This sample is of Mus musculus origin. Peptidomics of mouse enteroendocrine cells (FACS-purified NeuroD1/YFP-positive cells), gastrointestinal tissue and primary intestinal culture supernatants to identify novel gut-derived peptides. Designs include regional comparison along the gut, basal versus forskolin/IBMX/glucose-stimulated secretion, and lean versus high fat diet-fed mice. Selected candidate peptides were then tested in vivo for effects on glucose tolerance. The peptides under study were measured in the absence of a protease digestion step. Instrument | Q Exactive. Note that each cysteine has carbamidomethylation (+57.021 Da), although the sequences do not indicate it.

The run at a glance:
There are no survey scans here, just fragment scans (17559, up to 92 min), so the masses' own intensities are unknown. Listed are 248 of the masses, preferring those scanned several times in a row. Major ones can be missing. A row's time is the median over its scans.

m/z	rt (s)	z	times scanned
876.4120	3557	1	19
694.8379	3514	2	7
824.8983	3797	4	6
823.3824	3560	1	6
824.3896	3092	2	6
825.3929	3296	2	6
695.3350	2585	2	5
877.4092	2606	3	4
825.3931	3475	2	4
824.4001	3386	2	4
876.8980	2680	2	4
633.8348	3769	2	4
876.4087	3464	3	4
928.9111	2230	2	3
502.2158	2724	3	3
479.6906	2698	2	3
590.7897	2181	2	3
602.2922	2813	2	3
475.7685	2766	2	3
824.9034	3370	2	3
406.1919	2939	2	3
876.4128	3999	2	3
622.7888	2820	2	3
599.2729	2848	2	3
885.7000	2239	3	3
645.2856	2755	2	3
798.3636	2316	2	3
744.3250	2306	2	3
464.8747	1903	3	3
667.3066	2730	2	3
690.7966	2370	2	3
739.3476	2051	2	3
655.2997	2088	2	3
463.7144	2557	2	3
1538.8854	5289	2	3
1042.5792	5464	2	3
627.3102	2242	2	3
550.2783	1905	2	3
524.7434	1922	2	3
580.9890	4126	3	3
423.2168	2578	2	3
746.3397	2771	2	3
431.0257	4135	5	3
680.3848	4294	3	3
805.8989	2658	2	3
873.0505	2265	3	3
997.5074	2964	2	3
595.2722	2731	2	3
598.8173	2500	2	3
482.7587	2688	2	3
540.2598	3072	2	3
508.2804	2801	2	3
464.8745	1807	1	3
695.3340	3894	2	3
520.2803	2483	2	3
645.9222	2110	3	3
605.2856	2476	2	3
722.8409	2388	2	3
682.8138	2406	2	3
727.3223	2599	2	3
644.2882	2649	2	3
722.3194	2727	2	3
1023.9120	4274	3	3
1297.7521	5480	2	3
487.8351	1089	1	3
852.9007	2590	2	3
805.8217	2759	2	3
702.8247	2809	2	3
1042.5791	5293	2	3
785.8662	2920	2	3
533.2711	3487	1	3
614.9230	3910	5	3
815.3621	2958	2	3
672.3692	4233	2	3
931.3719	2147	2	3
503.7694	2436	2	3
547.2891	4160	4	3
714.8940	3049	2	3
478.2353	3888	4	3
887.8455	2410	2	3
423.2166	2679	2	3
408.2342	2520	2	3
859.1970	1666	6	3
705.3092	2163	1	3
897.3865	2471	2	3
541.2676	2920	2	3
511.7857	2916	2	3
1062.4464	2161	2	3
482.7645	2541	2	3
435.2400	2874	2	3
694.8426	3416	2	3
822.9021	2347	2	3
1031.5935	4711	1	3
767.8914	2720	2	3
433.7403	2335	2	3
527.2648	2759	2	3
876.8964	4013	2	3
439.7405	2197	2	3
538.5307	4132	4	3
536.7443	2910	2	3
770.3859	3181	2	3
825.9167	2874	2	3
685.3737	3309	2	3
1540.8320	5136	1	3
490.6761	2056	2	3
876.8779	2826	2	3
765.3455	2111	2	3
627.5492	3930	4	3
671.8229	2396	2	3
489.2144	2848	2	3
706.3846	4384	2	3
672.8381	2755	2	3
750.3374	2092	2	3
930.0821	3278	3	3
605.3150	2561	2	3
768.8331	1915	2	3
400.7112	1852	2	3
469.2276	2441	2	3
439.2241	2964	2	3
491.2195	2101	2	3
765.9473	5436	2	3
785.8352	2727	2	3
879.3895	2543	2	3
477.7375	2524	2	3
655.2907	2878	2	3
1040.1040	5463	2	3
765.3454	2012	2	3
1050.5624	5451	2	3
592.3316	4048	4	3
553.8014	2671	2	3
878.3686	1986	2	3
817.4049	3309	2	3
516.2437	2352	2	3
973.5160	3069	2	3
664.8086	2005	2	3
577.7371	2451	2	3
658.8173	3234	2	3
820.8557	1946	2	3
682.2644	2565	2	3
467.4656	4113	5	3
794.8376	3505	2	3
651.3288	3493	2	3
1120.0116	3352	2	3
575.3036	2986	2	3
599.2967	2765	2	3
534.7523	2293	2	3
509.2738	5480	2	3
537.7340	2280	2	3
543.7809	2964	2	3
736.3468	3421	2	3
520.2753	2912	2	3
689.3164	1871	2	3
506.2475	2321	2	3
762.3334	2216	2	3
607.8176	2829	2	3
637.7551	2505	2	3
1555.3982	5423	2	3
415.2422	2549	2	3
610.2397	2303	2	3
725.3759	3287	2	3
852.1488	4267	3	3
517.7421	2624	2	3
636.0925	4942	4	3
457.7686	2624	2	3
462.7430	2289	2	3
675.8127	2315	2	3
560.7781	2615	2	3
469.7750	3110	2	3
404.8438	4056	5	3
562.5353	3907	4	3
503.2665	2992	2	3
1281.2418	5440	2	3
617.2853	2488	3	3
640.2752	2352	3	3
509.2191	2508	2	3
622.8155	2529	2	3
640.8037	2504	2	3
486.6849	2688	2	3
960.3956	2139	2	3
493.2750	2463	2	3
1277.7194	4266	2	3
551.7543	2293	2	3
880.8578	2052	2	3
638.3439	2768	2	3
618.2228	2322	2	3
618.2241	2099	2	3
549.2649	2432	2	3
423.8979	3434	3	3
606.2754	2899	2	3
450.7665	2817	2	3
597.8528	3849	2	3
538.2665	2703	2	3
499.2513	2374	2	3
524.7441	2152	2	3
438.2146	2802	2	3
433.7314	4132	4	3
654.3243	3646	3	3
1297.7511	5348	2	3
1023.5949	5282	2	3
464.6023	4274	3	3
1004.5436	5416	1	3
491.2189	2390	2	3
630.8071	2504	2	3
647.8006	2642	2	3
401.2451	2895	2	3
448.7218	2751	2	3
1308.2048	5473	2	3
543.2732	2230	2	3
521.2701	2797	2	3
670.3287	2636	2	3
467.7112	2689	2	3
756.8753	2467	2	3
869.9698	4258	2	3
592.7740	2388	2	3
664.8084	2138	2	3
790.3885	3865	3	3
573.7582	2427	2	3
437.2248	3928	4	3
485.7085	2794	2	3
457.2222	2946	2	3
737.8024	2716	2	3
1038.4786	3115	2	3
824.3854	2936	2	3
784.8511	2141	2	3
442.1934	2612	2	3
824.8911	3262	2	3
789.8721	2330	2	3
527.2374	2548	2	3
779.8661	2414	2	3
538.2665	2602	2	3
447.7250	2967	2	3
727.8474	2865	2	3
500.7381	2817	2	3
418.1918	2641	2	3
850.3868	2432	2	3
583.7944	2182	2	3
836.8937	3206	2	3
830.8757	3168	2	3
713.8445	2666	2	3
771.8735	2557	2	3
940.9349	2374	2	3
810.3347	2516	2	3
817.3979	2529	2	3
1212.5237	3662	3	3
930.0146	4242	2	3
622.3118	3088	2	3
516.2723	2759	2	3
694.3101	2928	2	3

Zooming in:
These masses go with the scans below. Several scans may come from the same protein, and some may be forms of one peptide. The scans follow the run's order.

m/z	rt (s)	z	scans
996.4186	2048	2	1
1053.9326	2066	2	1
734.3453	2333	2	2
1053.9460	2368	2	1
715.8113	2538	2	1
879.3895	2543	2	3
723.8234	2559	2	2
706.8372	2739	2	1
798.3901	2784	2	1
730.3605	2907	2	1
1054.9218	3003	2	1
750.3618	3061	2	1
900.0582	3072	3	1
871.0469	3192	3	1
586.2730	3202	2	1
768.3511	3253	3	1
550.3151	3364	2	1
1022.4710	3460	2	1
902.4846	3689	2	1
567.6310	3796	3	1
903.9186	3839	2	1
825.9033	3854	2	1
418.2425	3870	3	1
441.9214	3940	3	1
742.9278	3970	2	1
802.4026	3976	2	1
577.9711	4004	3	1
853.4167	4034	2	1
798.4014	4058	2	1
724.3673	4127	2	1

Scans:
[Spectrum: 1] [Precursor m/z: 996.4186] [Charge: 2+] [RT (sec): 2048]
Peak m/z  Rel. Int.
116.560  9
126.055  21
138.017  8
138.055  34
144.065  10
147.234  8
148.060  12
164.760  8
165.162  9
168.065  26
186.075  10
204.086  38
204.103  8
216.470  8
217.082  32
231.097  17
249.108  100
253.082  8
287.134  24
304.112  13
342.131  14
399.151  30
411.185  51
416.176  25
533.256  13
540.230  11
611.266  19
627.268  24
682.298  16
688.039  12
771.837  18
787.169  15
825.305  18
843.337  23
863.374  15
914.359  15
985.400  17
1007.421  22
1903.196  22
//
Best match: SESPPTDEAAGSGGSEVGQTE
Confidence: 0.90
Peak annotations: 148.060 (y1); 217.082 (b2); 231.097 (y2-H2O); 249.108 (y2); 287.134 (internal-GQT); 304.112 (b3); 411.185 (internal-ESPP); 416.176 (y4-H2O); 533.256 (y5); 540.230 (internal-PPTDE); 611.266 (internal-PPTDEA); 843.337 (b8); 863.374 (y9); 914.359 (b9); 985.400 (b10); 1007.421 (y11)

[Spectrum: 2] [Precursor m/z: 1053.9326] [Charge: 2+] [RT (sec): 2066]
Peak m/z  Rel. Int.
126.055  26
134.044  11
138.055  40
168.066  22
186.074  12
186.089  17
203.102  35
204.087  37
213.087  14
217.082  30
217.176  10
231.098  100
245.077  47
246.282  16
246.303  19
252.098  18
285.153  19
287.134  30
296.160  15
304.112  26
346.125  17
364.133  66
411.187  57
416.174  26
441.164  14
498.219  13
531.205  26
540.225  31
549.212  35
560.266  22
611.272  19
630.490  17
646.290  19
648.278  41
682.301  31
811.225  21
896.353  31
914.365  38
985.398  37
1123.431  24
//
Against scan 1, this peptide measures about 115.03 Da heavier. Recurring here: scan 1's b2, b3, b9 and b10. Shifted by that mass: that scan's y2 to 364.133 (y3 here), y5 to 648.278 (y6 here).
Best match: SESPPTDEAAGSGGSEVGQTED
Confidence: 0.90
Peak annotations: 134.044 (y1); 217.082 (b2); 245.077 (y2-H2O); 285.153 (internal-VGQ); 287.134 (internal-GQT); 296.160 (internal-PPT); 304.112 (b3); 346.125 (y3-H2O); 364.133 (y3); 411.187 (internal-ESPP); 416.174 (internal-GQTE); 498.219 (b5); 531.205 (y5-H2O); 540.225 (internal-PPTDE); 549.212 (y5); 648.278 (y6); 896.353 (b9-H2O); 914.365 (b9); 985.398 (b10)

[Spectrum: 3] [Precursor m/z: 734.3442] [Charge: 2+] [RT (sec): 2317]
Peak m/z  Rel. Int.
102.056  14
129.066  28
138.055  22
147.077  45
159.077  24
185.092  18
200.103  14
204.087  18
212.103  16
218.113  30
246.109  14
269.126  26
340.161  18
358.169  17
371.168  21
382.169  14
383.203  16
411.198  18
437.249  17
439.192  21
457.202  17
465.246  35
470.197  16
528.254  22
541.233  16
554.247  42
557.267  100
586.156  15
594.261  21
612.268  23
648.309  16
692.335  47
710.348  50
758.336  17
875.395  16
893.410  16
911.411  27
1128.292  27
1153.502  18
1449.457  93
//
Best match: TGSPGGPGVGGSPGGGAAGA
Confidence: 0.90
Peak annotations: 129.066 (y2-H2O); 147.077 (y2); 159.077 (b2); 185.092 (internal-SP); 200.103 (y3-H2O); 212.103 (internal-PGG); 218.113 (y3); 246.109 (b3); 269.126 (internal-GGPG); 340.161 (internal-PGGGA); 382.169 (b5-H2O); 411.198 (internal-PGGGAA); 439.192 (b6-H2O); 457.202 (b6); 465.246 (internal-PGGPGV); 557.267 (y8); 692.335 (b9-H2O); 710.348 (b9); 758.336 (y11); 893.410 (b12-H2O); 911.411 (b12)

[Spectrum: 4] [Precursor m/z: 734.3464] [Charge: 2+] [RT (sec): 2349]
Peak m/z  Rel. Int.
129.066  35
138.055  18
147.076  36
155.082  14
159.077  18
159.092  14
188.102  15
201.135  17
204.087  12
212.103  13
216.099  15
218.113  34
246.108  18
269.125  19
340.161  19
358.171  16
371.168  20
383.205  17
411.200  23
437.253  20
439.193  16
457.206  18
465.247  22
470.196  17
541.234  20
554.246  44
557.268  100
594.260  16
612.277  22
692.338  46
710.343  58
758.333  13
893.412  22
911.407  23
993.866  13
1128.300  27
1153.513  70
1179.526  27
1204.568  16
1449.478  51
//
The same precursor as scan 3. Recurring here: that scan's b3, b6, b9, b12, y2, y3, y8 and y11.
Best match: TGSPGGPGVGGSPGGGAAGA
Confidence: 0.90
Peak annotations: 129.066 (y2-H2O); 147.076 (y2); 155.082 (internal-PG); 159.077 (b2); 212.103 (internal-PGG); 218.113 (y3); 246.108 (b3); 269.125 (internal-GGPG); 340.161 (internal-PGGGA); 411.200 (internal-PGGGAA); 439.193 (b6-H2O); 457.206 (b6); 465.247 (internal-PGGPGV); 554.246 (b7); 557.268 (y8); 692.338 (b9-H2O); 710.343 (b9); 758.333 (y11); 893.412 (b12-H2O); 911.407 (b12); 1179.526 (b16); 1204.568 (y17-H2O)

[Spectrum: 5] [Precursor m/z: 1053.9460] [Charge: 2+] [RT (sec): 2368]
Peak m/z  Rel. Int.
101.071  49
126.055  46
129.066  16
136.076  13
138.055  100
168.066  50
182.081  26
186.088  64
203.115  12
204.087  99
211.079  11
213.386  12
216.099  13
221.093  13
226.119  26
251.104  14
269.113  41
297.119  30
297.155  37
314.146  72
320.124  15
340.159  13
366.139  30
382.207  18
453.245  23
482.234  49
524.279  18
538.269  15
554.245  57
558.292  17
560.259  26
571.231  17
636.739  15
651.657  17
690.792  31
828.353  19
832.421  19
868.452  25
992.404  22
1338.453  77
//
Best match: GQQPAPSSTSGSYGGSSQSSSY
Confidence: 0.90
Peak annotations: 101.071 (imm(Q)); 136.076 (imm(Y)); 182.081 (y1); 186.088 (b2); 251.104 (y2-H2O); 269.113 (y2); 297.119 (b3-NH3); 297.155 (internal-QPA); 314.146 (b3); 482.234 (b5); 571.231 (y5)

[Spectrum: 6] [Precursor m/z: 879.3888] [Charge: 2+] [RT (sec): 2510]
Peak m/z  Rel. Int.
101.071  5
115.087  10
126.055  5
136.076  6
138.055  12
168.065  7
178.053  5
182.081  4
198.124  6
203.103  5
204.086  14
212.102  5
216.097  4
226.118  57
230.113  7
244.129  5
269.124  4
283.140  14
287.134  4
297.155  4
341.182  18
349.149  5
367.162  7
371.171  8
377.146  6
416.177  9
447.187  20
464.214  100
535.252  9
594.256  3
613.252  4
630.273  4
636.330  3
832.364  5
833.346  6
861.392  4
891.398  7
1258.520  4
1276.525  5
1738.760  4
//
Best match: GQTQNTGYGTQSAPQGY
Confidence: 0.90
Peak annotations: 101.071 (imm(Q)); 136.076 (imm(Y)); 182.081 (y1); 198.124 (internal-PQ-CO); 212.102 (internal-QT-H2O); 216.097 (internal-NT); 226.118 (internal-PQ); 230.113 (internal-QT); 269.124 (b3-H2O); 283.140 (internal-PQG); 287.134 (b3); 297.155 (internal-APQ); 349.149 (y3-H2O); 367.162 (y3); 447.187 (y4-NH3); 464.214 (y4); 535.252 (y5); 613.252 (b6-NH3); 832.364 (b8-H2O); 833.346 (b8-NH3)

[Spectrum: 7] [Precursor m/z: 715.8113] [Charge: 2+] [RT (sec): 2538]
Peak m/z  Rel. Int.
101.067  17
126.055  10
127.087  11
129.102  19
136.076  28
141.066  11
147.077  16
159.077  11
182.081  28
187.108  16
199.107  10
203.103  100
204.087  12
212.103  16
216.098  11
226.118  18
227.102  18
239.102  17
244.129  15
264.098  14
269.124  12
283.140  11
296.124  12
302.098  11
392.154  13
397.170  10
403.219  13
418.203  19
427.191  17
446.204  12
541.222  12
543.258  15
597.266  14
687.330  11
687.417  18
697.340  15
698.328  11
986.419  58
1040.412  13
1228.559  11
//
Best match: GTQSAPQGYGSTGGY
Confidence: 0.99
Peak annotations: 136.076 (imm(Y)); 141.066 (b2-H2O); 159.077 (b2); 182.081 (y1); 216.098 (internal-TGG); 239.102 (y2); 269.124 (b3-H2O); 283.140 (internal-PQG); 296.124 (y3); 397.170 (y4); 427.191 (b5-H2O); 446.204 (internal-PQGY); 541.222 (y6); 986.419 (y10)

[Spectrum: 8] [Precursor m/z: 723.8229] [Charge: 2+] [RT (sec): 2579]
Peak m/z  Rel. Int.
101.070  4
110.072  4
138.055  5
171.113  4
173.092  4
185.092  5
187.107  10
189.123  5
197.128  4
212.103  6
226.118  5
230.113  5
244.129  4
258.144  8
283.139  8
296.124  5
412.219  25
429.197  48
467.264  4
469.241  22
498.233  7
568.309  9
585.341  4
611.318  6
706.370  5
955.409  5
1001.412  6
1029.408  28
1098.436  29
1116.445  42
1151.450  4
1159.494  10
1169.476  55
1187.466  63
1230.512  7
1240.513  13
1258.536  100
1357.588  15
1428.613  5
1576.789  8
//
Best match: (+42.01)-SSSHSRCGQSAAVA
Confidence: 0.90
Peak annotations: 101.070 (imm(Q)); 110.072 (imm(H)); 171.113 (y2-H2O); 189.123 (y2); 212.103 (internal-SAA-H2O); 230.113 (internal-SAA); 1001.412 (a9); 1029.408 (b9); 1098.436 (b10-H2O); 1116.445 (b10); 1159.494 (a11); 1169.476 (b11-H2O); 1187.466 (b11); 1240.513 (b12-H2O); 1258.536 (b12); 1357.588 (b13)

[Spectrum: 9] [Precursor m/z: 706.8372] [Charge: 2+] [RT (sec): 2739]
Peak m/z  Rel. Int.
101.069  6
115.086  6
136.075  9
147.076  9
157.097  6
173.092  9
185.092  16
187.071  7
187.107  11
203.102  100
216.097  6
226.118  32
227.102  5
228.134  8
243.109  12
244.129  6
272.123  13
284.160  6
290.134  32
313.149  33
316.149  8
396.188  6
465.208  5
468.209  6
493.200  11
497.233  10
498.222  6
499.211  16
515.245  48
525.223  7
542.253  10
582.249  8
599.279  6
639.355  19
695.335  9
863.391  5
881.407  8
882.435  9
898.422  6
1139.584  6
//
Best match: ADLNQGIGEPQSPS
Confidence: 0.90
Peak annotations: 185.092 (y2-H2O); 187.071 (b2); 203.102 (y2); 216.097 (internal-QS); 226.118 (internal-PQ); 227.102 (internal-EP); 228.134 (internal-LN); 243.109 (internal-NQ); 272.123 (y3-H2O); 290.134 (y3); 313.149 (internal-PQS); 396.188 (b4-H2O); 497.233 (y5-H2O); 498.222 (y5-NH3); 515.245 (y5); 542.253 (b5); 582.249 (b6-NH3); 599.279 (b6); 695.335 (b7-NH3); 898.422 (b9)

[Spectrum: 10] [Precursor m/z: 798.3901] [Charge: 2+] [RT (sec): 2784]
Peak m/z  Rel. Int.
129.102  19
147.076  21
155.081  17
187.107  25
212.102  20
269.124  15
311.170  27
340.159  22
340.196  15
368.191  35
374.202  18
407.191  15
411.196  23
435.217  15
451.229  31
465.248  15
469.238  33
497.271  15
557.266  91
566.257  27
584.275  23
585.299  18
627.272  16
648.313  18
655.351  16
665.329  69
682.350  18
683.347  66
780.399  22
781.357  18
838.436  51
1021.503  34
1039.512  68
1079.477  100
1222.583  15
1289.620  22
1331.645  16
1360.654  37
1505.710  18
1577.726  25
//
Against scan 4, the neutral mass is about 128.09 Da heavier. The peaks in common include scan 4's y2 and y8. Shifted by that mass: scan 4's b3 to 374.202 (b4 here), b6 to 585.299 (b7 here), b7 to 682.350 (b8 here), b9 to 838.436 (b10 here), b12 to 1039.512 (b13 here).
Best match: KTGSPGGPGVGGSPGGGAAGA
Confidence: 0.90
Peak annotations: 147.076 (y2); 212.102 (internal-PGG); 269.124 (internal-GGPG); 311.170 (internal-GPGV); 340.159 (internal-PGGGA); 368.191 (internal-PGVGG); 374.202 (b4); 411.196 (internal-PGGGAA); 557.266 (y8); 585.299 (b7); 665.329 (b8-NH3); 682.350 (b8); 838.436 (b10); 1021.503 (b13-H2O); 1039.512 (b13); 1222.583 (y17); 1289.620 (b17-H2O); 1360.654 (b18-H2O)

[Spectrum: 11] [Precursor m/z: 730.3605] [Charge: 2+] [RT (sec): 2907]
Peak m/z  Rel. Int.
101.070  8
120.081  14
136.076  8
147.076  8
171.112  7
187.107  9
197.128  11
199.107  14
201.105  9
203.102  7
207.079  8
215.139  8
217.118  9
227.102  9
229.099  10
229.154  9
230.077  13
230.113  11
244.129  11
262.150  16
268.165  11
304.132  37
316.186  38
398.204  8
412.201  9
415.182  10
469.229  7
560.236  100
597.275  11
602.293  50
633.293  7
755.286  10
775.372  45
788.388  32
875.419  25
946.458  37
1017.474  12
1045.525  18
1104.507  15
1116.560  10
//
Best match: GQSAAVASPGGSIDSR
Confidence: 0.90
Peak annotations: 101.070 (imm(Q)); 262.150 (y2); 788.388 (y8); 875.419 (y9); 946.458 (y10); 1045.525 (y11); 1116.560 (y12)

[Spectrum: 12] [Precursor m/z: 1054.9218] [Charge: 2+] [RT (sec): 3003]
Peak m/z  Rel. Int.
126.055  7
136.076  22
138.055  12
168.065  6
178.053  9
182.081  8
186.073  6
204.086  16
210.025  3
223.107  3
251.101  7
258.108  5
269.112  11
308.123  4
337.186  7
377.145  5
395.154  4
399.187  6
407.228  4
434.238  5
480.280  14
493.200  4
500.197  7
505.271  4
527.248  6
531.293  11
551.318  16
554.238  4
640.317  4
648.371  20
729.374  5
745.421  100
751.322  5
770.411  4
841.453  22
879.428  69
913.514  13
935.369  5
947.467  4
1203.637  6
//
Best match: SGYGQSADTSGYGQSSYGSSY
Confidence: 0.90
Peak annotations: 136.076 (imm(Y)); 182.081 (y1); 251.101 (y2-H2O); 269.112 (y2); 308.123 (b3); 395.154 (y4-H2O); 493.200 (b5); 935.369 (y9)

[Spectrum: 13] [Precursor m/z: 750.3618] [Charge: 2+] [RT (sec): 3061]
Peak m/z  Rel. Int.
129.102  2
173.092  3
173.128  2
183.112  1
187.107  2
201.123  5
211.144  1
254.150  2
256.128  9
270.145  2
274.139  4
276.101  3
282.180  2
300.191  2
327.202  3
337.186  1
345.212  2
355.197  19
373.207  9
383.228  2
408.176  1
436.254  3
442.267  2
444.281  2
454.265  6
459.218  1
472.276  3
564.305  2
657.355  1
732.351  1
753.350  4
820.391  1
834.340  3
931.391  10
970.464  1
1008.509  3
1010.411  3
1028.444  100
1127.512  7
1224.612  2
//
Best match: TATVVPPSGREEPC
Confidence: 0.98
Peak annotations: 173.092 (b2); 173.128 (internal-TV-CO); 183.112 (internal-TV-H2O); 201.123 (internal-TV); 256.128 (b3-H2O); 274.139 (b3); 276.101 (y2); 282.180 (internal-TVV-H2O); 300.191 (internal-TVV); 345.212 (a4); 355.197 (b4-H2O); 373.207 (b4); 444.281 (a5); 454.265 (b5-H2O); 472.276 (b5); 834.340 (y7); 931.391 (y8); 1028.444 (y9); 1127.512 (y10); 1224.612 (b12)

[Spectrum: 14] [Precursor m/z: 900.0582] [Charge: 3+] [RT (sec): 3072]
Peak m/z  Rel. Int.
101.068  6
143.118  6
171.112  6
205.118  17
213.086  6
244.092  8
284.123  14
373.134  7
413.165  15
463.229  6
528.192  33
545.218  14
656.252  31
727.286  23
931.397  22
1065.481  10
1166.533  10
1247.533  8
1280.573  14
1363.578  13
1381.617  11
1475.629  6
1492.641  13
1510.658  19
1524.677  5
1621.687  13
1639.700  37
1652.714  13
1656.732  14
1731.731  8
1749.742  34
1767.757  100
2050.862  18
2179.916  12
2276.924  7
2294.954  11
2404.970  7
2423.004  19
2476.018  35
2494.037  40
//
Best match: DPIHKTDEETNTEEQPGEEDQAVS
Confidence: 0.99
Peak annotations: 143.118 (internal-AV-CO); 171.112 (internal-AV); 205.118 (y2); 213.086 (b2); 244.092 (internal-DQ); 284.123 (internal-PGE); 373.134 (internal-EDQ); 413.165 (internal-PGEE); 463.229 (b4); 528.192 (internal-PGEED); 656.252 (internal-PGEEDQ); 931.397 (y9); 1065.481 (b9); 1166.533 (b10); 1247.533 (b22++); 1280.573 (b11); 1381.617 (b12); 1492.641 (b13-H2O); 1510.658 (b13); 1621.687 (b14-H2O); 1639.700 (b14); 1749.742 (b15-H2O); 1767.757 (b15); 2050.862 (b18); 2179.916 (b19); 2276.924 (b20-H2O); 2294.954 (b20); 2423.004 (b21); 2476.018 (b22-H2O); 2494.037 (b22)

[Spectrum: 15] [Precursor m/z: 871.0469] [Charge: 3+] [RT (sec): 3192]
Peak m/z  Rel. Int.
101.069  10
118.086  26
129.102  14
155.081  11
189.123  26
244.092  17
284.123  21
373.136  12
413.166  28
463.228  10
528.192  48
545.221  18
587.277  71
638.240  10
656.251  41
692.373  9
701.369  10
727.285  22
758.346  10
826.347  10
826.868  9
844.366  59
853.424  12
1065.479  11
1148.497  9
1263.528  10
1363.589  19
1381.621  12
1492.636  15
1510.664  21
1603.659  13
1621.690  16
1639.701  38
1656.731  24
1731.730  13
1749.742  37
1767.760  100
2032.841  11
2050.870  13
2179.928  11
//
Relative to scan 14, this peptide measures about 87.03 Da lighter. Recurring here: that scan's b4, b9, b12, b13, b14, b15, b18 and b19. Shifted by that mass: that scan's y2 to 118.086 (y1 here), y9 to 844.366 (y8 here).
Best match: DPIHKTDEETNTEEQPGEEDQAV
Confidence: 0.99
Peak annotations: 118.086 (y1); 155.081 (internal-PG); 189.123 (y2); 244.092 (internal-DQ); 284.123 (internal-PGE); 373.136 (internal-EDQ); 413.166 (internal-PGEE); 463.228 (b4); 528.192 (internal-PGEED); 656.251 (internal-PGEEDQ); 692.373 (b6); 826.347 (y8-H2O); 844.366 (y8); 1065.479 (b9); 1263.528 (b11-NH3); 1363.589 (b12-H2O); 1381.621 (b12); 1492.636 (b13-H2O); 1510.664 (b13); 1621.690 (b14-H2O); 1639.701 (b14); 1749.742 (b15-H2O); 1767.760 (b15); 2032.841 (b18-H2O); 2050.870 (b18); 2179.928 (b19)

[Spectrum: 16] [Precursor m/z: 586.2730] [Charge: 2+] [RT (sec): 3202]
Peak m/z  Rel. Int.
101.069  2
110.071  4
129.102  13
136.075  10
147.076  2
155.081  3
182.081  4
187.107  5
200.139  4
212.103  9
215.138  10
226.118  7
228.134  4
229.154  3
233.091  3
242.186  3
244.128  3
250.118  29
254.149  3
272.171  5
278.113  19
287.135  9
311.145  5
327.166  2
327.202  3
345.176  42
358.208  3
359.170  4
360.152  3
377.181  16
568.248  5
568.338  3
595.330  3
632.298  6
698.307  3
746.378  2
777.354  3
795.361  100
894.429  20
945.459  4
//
Best match: NYVPSREGSY
Confidence: 0.90
Peak annotations: 136.075 (imm(Y)); 182.081 (y1); 250.118 (a2); 278.113 (b2); 359.170 (b3-H2O); 360.152 (b3-NH3); 377.181 (b3); 698.307 (y6); 777.354 (y7-H2O); 795.361 (y7); 894.429 (y8)

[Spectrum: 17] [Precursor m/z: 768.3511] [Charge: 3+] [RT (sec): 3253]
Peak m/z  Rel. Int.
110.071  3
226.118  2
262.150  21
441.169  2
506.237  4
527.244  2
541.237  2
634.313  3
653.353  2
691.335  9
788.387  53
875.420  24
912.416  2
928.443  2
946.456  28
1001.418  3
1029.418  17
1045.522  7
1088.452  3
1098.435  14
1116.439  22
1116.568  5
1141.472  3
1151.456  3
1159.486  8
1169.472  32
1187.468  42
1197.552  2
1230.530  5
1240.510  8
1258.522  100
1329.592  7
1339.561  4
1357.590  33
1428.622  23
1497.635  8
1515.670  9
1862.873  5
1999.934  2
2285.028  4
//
Relative to scan 8, this peptide measures about 856.40 Da heavier. The peaks in common include scan 8's b9, b10, b12 and b13. Moved by the same mass: that scan's y2 to 1045.522 (y11 here).
Best match: (+42.01)-SSSHSRCGQSAAVASPGGSIDSR
Confidence: 0.99
Peak annotations: 110.071 (imm(H)); 262.150 (y2); 441.169 (b4); 527.244 (internal-PGGSID); 634.313 (y6); 691.335 (y7); 788.387 (y8); 875.420 (y9); 928.443 (y10-H2O); 946.456 (y10); 1001.418 (a9); 1029.418 (b9); 1045.522 (y11); 1088.452 (a10); 1098.435 (b10-H2O); 1116.439 (b10); 1116.568 (y12); 1169.472 (b11-H2O); 1230.530 (a12); 1240.510 (b12-H2O); 1258.522 (b12); 1329.592 (a13); 1357.590 (b13); 1428.622 (b14); 1497.635 (b15-H2O); 1515.670 (b15); 1862.873 (y19); 1999.934 (y20)

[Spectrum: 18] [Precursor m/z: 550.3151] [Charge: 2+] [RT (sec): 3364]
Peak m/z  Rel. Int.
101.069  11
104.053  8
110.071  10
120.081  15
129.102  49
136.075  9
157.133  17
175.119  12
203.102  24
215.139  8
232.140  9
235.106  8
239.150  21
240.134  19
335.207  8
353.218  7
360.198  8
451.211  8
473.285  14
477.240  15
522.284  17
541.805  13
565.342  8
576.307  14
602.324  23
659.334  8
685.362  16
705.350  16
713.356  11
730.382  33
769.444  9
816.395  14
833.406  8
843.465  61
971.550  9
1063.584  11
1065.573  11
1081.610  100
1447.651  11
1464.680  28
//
Best match: QKLQELQGR
Confidence: 0.99
Peak annotations: 175.119 (y1); 232.140 (y2); 239.150 (b2-H2O); 240.134 (b2-NH3); 353.218 (b3-NH3); 360.198 (y3); 473.285 (y4); 541.805 (precursor-NH3++); 602.324 (y5); 713.356 (y6-NH3); 730.382 (y6); 843.465 (y7)
Probable co-eluting peptide: ALSRQEMQEVQSSR, 3+, precursor 550.27. Ions: 477.240 (y4); 576.307 (y5); 685.362 (b6); 705.350 (y6); 833.406 (y7); 1464.680 (y12)

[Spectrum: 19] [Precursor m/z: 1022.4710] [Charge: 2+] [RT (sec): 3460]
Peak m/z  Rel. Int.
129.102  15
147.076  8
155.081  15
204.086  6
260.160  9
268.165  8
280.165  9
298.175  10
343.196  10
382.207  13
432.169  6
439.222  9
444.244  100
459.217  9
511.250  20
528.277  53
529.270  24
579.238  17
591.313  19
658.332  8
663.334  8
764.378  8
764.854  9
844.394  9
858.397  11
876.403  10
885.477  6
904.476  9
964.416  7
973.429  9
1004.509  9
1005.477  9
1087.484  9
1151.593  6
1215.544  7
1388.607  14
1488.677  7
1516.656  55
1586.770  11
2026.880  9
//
Best match: RLQMEGEGGEATEQPGLNGA
Confidence: 0.90
Peak annotations: 147.076 (y2); 268.165 (internal-PGL); 382.207 (internal-PGLN); 511.250 (y6-NH3); 528.277 (y6); 658.332 (b5); 844.394 (b7); 1087.484 (b10); 1388.607 (b13); 1488.677 (a14); 1516.656 (b14)

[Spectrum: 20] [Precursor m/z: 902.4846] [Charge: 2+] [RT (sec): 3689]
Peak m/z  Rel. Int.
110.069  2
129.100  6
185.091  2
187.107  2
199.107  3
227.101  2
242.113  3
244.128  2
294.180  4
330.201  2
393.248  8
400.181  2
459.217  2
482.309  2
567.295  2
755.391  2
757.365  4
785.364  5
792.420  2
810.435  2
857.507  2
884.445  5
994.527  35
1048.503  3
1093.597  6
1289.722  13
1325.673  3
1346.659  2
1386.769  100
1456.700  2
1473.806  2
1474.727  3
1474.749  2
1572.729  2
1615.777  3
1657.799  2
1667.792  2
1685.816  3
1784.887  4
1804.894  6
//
Best match: TSAASPPVVPSAEQPRPI
Confidence: 0.90
Peak annotations: 185.091 (internal-SP); 242.113 (b3-H2O); 294.180 (internal-PPV); 393.248 (internal-PPVV); 400.181 (b5-H2O); 482.309 (y4); 792.420 (b9-H2O); 810.435 (b9); 994.527 (b11); 1093.597 (y10); 1289.722 (y12); 1386.769 (y13); 1473.806 (y14)

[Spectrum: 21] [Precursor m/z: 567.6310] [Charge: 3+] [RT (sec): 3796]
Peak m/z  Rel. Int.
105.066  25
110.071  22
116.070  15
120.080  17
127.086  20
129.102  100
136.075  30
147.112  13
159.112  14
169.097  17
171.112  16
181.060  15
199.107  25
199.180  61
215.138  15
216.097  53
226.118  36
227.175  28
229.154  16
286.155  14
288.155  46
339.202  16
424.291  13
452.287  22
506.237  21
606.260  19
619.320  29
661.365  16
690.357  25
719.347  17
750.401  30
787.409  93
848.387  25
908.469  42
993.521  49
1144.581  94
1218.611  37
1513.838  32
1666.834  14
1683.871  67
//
Best match: SQVNKPPYPALGGNMK
Confidence: 0.90
Peak annotations: 129.102 (y1-H2O); 136.075 (imm(Y)); 147.112 (y1); 216.097 (b2); 339.202 (internal-PALG); 506.237 (y5); 619.320 (y6); 690.357 (y7); 787.409 (y8); 993.521 (b9-H2O); 1144.581 (y11)

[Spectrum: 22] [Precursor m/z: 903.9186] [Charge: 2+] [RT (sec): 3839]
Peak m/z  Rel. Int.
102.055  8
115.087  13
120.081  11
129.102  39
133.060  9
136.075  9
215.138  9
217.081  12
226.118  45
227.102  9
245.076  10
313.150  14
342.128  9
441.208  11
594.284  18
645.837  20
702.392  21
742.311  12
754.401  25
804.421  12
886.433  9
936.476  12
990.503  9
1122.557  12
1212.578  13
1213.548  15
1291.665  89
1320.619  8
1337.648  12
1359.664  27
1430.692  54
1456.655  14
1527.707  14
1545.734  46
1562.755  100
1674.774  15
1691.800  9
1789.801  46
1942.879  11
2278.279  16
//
Best match: DEPQSQWDKVKDFAN
Confidence: 0.99
Peak annotations: 102.055 (imm(E)); 120.081 (imm(F)); 133.060 (y1); 217.081 (a2); 245.076 (b2); 313.150 (internal-PQS); 342.128 (b3); 441.208 (internal-PQSQ); 594.284 (y5); 742.311 (internal-PQSQWD); 804.421 (y7-NH3); 936.476 (y8); 1122.557 (y9); 1213.548 (b10); 1320.619 (y11-NH3); 1337.648 (y11); 1456.655 (b12); 1545.734 (y13-NH3); 1562.755 (y13); 1674.774 (b14); 1691.800 (y14)

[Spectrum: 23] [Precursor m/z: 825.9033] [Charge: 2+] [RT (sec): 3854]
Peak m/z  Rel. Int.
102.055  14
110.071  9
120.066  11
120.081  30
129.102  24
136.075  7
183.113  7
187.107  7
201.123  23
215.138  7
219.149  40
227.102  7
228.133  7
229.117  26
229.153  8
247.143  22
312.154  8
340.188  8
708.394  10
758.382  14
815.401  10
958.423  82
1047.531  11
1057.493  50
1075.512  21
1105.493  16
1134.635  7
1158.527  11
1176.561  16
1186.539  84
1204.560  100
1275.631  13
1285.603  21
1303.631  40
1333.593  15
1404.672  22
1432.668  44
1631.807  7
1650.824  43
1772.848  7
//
Best match: FVPREEGPYEVEVT
Confidence: 0.99
Peak annotations: 102.055 (y1-H2O); 120.066 (y1); 120.081 (imm(F)); 136.075 (imm(Y)); 201.123 (y2-H2O); 219.149 (a2); 229.117 (internal-EV); 247.143 (b2); 758.382 (b6); 815.401 (b7); 1057.493 (b9-H2O); 1075.512 (b9); 1176.561 (a10); 1186.539 (b10-H2O); 1204.560 (b10); 1275.631 (a11); 1285.603 (b11-H2O); 1303.631 (b11); 1404.672 (y12); 1432.668 (b12)

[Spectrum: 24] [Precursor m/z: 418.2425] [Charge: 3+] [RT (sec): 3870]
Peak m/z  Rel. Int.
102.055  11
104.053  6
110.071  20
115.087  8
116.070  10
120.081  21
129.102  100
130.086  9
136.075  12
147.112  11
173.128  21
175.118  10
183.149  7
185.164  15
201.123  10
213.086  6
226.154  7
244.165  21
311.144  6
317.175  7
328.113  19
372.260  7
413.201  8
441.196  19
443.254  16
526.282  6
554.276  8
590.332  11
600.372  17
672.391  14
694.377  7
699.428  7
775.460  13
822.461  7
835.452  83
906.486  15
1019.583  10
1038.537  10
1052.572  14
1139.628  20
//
Best match: LPDDLVEVKPK
Confidence: 0.99
Peak annotations: 102.055 (imm(E)); 129.102 (y1-H2O); 130.086 (y1-NH3); 147.112 (y1); 183.149 (a2); 226.154 (y2-H2O); 244.165 (y2); 328.113 (internal-PDD); 372.260 (y3); 413.201 (a4); 441.196 (b4); 526.282 (a5); 554.276 (b5); 600.372 (y5); 699.428 (y6); 1139.628 (y10)

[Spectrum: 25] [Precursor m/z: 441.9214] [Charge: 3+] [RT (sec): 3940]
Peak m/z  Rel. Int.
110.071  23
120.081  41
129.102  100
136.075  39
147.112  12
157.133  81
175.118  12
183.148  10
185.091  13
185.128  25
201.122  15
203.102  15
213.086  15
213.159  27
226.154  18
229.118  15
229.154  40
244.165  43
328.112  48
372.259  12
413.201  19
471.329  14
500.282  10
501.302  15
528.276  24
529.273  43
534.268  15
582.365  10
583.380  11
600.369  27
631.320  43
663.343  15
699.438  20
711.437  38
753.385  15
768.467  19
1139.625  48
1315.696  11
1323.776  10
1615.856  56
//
Against scan 24, this peptide measures about 71.04 Da heavier. The peaks in common include that scan's y1, y2, y3, y5, y6 and y10.
Best match: ALPDDLVEVKPK
Confidence: 0.99
Peak annotations: 129.102 (y1-H2O); 147.112 (y1); 157.133 (a2); 185.128 (b2); 226.154 (y2-H2O); 244.165 (y2); 328.112 (internal-PDD); 372.259 (y3); 471.329 (y4); 582.365 (y5-H2O); 600.369 (y5); 699.438 (y6); 1139.625 (y10)

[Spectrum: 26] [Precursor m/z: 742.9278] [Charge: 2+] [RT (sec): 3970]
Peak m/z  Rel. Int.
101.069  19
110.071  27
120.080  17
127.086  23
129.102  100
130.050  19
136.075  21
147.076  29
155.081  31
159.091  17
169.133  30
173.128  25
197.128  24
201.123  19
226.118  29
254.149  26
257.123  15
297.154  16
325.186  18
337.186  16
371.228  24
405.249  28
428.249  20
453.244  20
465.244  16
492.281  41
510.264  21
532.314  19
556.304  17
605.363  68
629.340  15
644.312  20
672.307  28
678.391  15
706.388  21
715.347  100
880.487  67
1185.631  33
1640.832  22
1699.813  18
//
Best match: TVKYIPVQQGPVGV
Confidence: 0.90
Peak annotations: 136.075 (imm(Y)); 173.128 (a2); 201.123 (b2); 254.149 (internal-GPV); 325.186 (internal-PVQ); 371.228 (y4); 405.249 (internal-KYI); 428.249 (y5); 453.244 (internal-PVQQ); 492.281 (b4); 510.264 (internal-PVQQG); 556.304 (y6); 605.363 (b5); 880.487 (y9)

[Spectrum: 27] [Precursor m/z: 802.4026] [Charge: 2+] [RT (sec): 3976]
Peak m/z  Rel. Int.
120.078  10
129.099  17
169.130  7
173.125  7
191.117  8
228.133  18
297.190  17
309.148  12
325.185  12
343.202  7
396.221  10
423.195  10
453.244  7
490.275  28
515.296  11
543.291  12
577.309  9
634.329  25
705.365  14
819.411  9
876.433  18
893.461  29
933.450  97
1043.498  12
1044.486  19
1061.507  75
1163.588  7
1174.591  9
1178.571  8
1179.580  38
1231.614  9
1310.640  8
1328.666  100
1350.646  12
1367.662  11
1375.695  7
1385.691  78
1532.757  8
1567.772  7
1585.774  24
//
Best match: AFGPGLQGGNAGSPARF
Confidence: 0.99
Peak annotations: 120.078 (imm(F)); 191.117 (a2); 325.185 (internal-GPGL); 396.221 (internal-PGLQ); 453.244 (internal-PGLQG); 490.275 (y4); 515.296 (a6); 543.291 (b6); 577.309 (y5); 634.329 (y6); 705.365 (y7); 819.411 (y8); 876.433 (y9); 933.450 (y10); 1043.498 (y11-H2O); 1044.486 (y11-NH3); 1061.507 (y11); 1174.591 (y12); 1231.614 (y13); 1328.666 (y14); 1385.691 (y15); 1532.757 (y16)

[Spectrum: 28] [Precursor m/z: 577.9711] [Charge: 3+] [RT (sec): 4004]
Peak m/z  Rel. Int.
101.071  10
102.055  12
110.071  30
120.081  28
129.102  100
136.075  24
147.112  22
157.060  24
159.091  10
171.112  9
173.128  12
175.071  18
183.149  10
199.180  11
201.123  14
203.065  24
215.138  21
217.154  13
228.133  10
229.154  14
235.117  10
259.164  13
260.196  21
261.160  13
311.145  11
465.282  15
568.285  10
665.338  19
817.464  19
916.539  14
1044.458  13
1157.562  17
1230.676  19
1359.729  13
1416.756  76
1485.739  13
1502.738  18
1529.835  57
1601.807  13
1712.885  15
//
Best match: SDLGEGEKVTDDIIIK
Confidence: 0.99
Peak annotations: 102.055 (imm(E)); 129.102 (y1-H2O); 147.112 (y1); 175.071 (a2); 203.065 (b2); 260.196 (y2); 817.464 (y7); 916.539 (y8); 1359.729 (y12); 1416.756 (y13); 1529.835 (y14)

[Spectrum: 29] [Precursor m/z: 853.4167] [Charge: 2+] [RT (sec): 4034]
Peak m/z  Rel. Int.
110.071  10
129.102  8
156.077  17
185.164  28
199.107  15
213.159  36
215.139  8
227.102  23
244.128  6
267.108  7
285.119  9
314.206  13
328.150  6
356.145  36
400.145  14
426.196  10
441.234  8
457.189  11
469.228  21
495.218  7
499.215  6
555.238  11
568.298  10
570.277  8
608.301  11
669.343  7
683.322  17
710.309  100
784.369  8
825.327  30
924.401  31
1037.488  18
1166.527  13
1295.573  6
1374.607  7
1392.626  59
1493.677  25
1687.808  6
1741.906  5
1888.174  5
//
Best match: VITPEEIVDPNVDEH
Confidence: 0.99
Peak annotations: 110.071 (imm(H)); 156.077 (y1); 185.164 (a2); 199.107 (internal-TP); 213.159 (b2); 215.139 (internal-IT); 227.102 (internal-PE); 267.108 (y2-H2O); 285.119 (y2); 314.206 (b3); 328.150 (internal-TPE); 356.145 (internal-PEE); 400.145 (y3); 426.196 (internal-VDPN); 441.234 (internal-ITPE); 457.189 (internal-TPEE); 469.228 (internal-PEEI); 499.215 (y4); 555.238 (internal-PNVDE); 568.298 (internal-PEEIV); 669.343 (b6); 683.322 (internal-PEEIVD); 710.309 (y6); 924.401 (y8); 1037.488 (y9); 1166.527 (y10); 1295.573 (y11); 1374.607 (y12-H2O); 1392.626 (y12); 1493.677 (y13)

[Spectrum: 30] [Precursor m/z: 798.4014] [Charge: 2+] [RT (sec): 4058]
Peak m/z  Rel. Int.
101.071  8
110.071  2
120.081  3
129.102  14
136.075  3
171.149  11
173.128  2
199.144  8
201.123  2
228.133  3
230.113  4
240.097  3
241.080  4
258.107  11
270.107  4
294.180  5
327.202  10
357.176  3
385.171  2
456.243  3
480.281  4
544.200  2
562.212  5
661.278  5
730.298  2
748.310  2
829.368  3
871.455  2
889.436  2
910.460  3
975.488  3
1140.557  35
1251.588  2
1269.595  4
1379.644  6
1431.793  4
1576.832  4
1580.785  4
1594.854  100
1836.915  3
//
Best match: VVQEPGDYEVSVKF
Confidence: 0.90
Peak annotations: 101.071 (imm(Q)); 120.081 (imm(F)); 136.075 (imm(Y)); 171.149 (a2); 199.144 (b2); 270.107 (internal-PGD); 294.180 (y2); 327.202 (b3); 357.176 (internal-VQE); 456.243 (b4); 480.281 (y4); 562.212 (internal-PGDYE); 661.278 (internal-PGDYEV); 871.455 (y7); 1140.557 (y10); 1251.588 (y11-H2O); 1269.595 (y11); 1379.644 (y12-H2O)

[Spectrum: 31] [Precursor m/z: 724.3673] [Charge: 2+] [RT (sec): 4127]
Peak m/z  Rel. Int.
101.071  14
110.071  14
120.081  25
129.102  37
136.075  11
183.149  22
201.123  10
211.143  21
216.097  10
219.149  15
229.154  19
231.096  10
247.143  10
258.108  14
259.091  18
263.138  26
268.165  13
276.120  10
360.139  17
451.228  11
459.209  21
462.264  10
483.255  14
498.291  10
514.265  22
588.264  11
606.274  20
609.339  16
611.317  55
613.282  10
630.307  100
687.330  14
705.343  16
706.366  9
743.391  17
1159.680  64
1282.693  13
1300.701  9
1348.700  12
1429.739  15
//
Best match: FVTEEVIPLGSQE
Confidence: 0.99
Peak annotations: 101.071 (imm(Q)); 120.081 (imm(F)); 219.149 (a2); 247.143 (b2); 258.108 (y2-H2O); 259.091 (y2-NH3); 268.165 (internal-PLG); 276.120 (y2); 360.139 (internal-TEE); 459.209 (internal-VTEE); 483.255 (internal-PLGSQ); 588.264 (b5-H2O); 606.274 (b5); 613.282 (y6-NH3); 630.307 (y6); 687.330 (b6-H2O); 705.343 (b6); 743.391 (y7)

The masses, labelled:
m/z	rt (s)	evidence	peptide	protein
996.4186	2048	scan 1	SESPPTDEAAGSGGSEVGQTE	Eif3b
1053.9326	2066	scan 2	SESPPTDEAAGSGGSEVGQTED	Eif3b
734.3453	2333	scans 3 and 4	TGSPGGPGVGGSPGGGAAGA	Dync1li1
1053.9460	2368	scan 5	GQQPAPSSTSGSYGGSSQSSSY	Fus
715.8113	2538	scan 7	GTQSAPQGYGSTGGY	Fus
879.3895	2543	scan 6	GQTQNTGYGTQSAPQGY	Fus
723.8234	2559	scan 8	(+42.01)-SSSHSRCGQSAAVA	Flna
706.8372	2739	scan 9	ADLNQGIGEPQSPS	Efhd2
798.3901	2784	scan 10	KTGSPGGPGVGGSPGGGAAGA	Dync1li1
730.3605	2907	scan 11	GQSAAVASPGGSIDSR	Flna
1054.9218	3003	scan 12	SGYGQSADTSGYGQSSYGSSY	Fus
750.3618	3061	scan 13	TATVVPPSGREEPC	Flna
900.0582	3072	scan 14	DPIHKTDEETNTEEQPGEEDQAVS	Defa5
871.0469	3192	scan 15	DPIHKTDEETNTEEQPGEEDQAV	Defa5
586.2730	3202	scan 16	NYVPSREGSY	Flna
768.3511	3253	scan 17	(+42.01)-SSSHSRCGQSAAVASPGGSIDSR	Flna
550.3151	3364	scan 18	QKLQELQGR	Apoa1
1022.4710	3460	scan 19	RLQMEGEGGEATEQPGLNGA	Efhd2
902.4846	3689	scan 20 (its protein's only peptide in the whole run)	TSAASPPVVPSAEQPRPI	Ppp1r2 (rests on one peptide)
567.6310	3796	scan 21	SQVNKPPYPALGGNMK	Pls1
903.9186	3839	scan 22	DEPQSQWDKVKDFAN	Apoa1
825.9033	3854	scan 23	FVPREEGPYEVEVT	Flna
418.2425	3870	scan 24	LPDDLVEVKPK	Pls1
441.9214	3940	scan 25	ALPDDLVEVKPK	Pls1
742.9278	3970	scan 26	TVKYIPVQQGPVGV	Flna
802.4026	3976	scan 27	AFGPGLQGGNAGSPARF	Flna
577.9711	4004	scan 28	SDLGEGEKVTDDIIIK	Pls1
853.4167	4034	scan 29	VITPEEIVDPNVDEH	Flna
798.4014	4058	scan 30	VVQEPGDYEVSVKF	Flna
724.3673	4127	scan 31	FVTEEVIPLGSQE	Eif3b

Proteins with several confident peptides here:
- Scans 1, 2 and 31: 3 peptides of Eukaryotic translation initiation factor 3 subunit B (Eif3b, Q8JZQ9). These scans cover residues 26-47 and 791-803 of its 803 residues.
- Scans 3, 4 and 10: 2 peptides of Cytoplasmic dynein 1 light intermediate chain 1 (Dync1li1, Q8R1Q8). These scans cover residues 455-475 of its 523 residues.
- Scans 5, 6, 7 and 12: 4 peptides of RNA-binding protein FUS (Fus, P56959). These scans cover residues 39-82 and 102-123 of its 518 residues.
- Scans 8, 11, 13, 16, 17, 23, 26, 27, 29 and 30: 10 peptides of Filamin-A (Flna, Q8BTM8). These scans cover residues 2-24, 241-255, 934-947, 1033-1046, 1072-1088, 1510-1519, 1984-1997 and 2298-2311 of its 2647 residues.
- Scans 9 and 19: 2 peptides of EF-hand domain-containing protein D2 (Efhd2, Q9D8Y0). These scans cover residues 13-32 and 63-76 of its 240 residues.
- Scans 14 and 15: 2 peptides of Alpha-defensin 5 (Defa5, P28312). These scans cover residues 20-43 of its 93 residues.
- Scans 18 and 22: 2 peptides of Apolipoprotein A-I (Apoa1, Q00623). These scans cover residues 25-39 and 155-163 of its 264 residues.
- Scans 21, 24, 25 and 28: 4 peptides of Plastin-1 (Pls1, Q3V0K9). These scans cover residues 442-457, 510-525 and 601-612 of its 630 residues.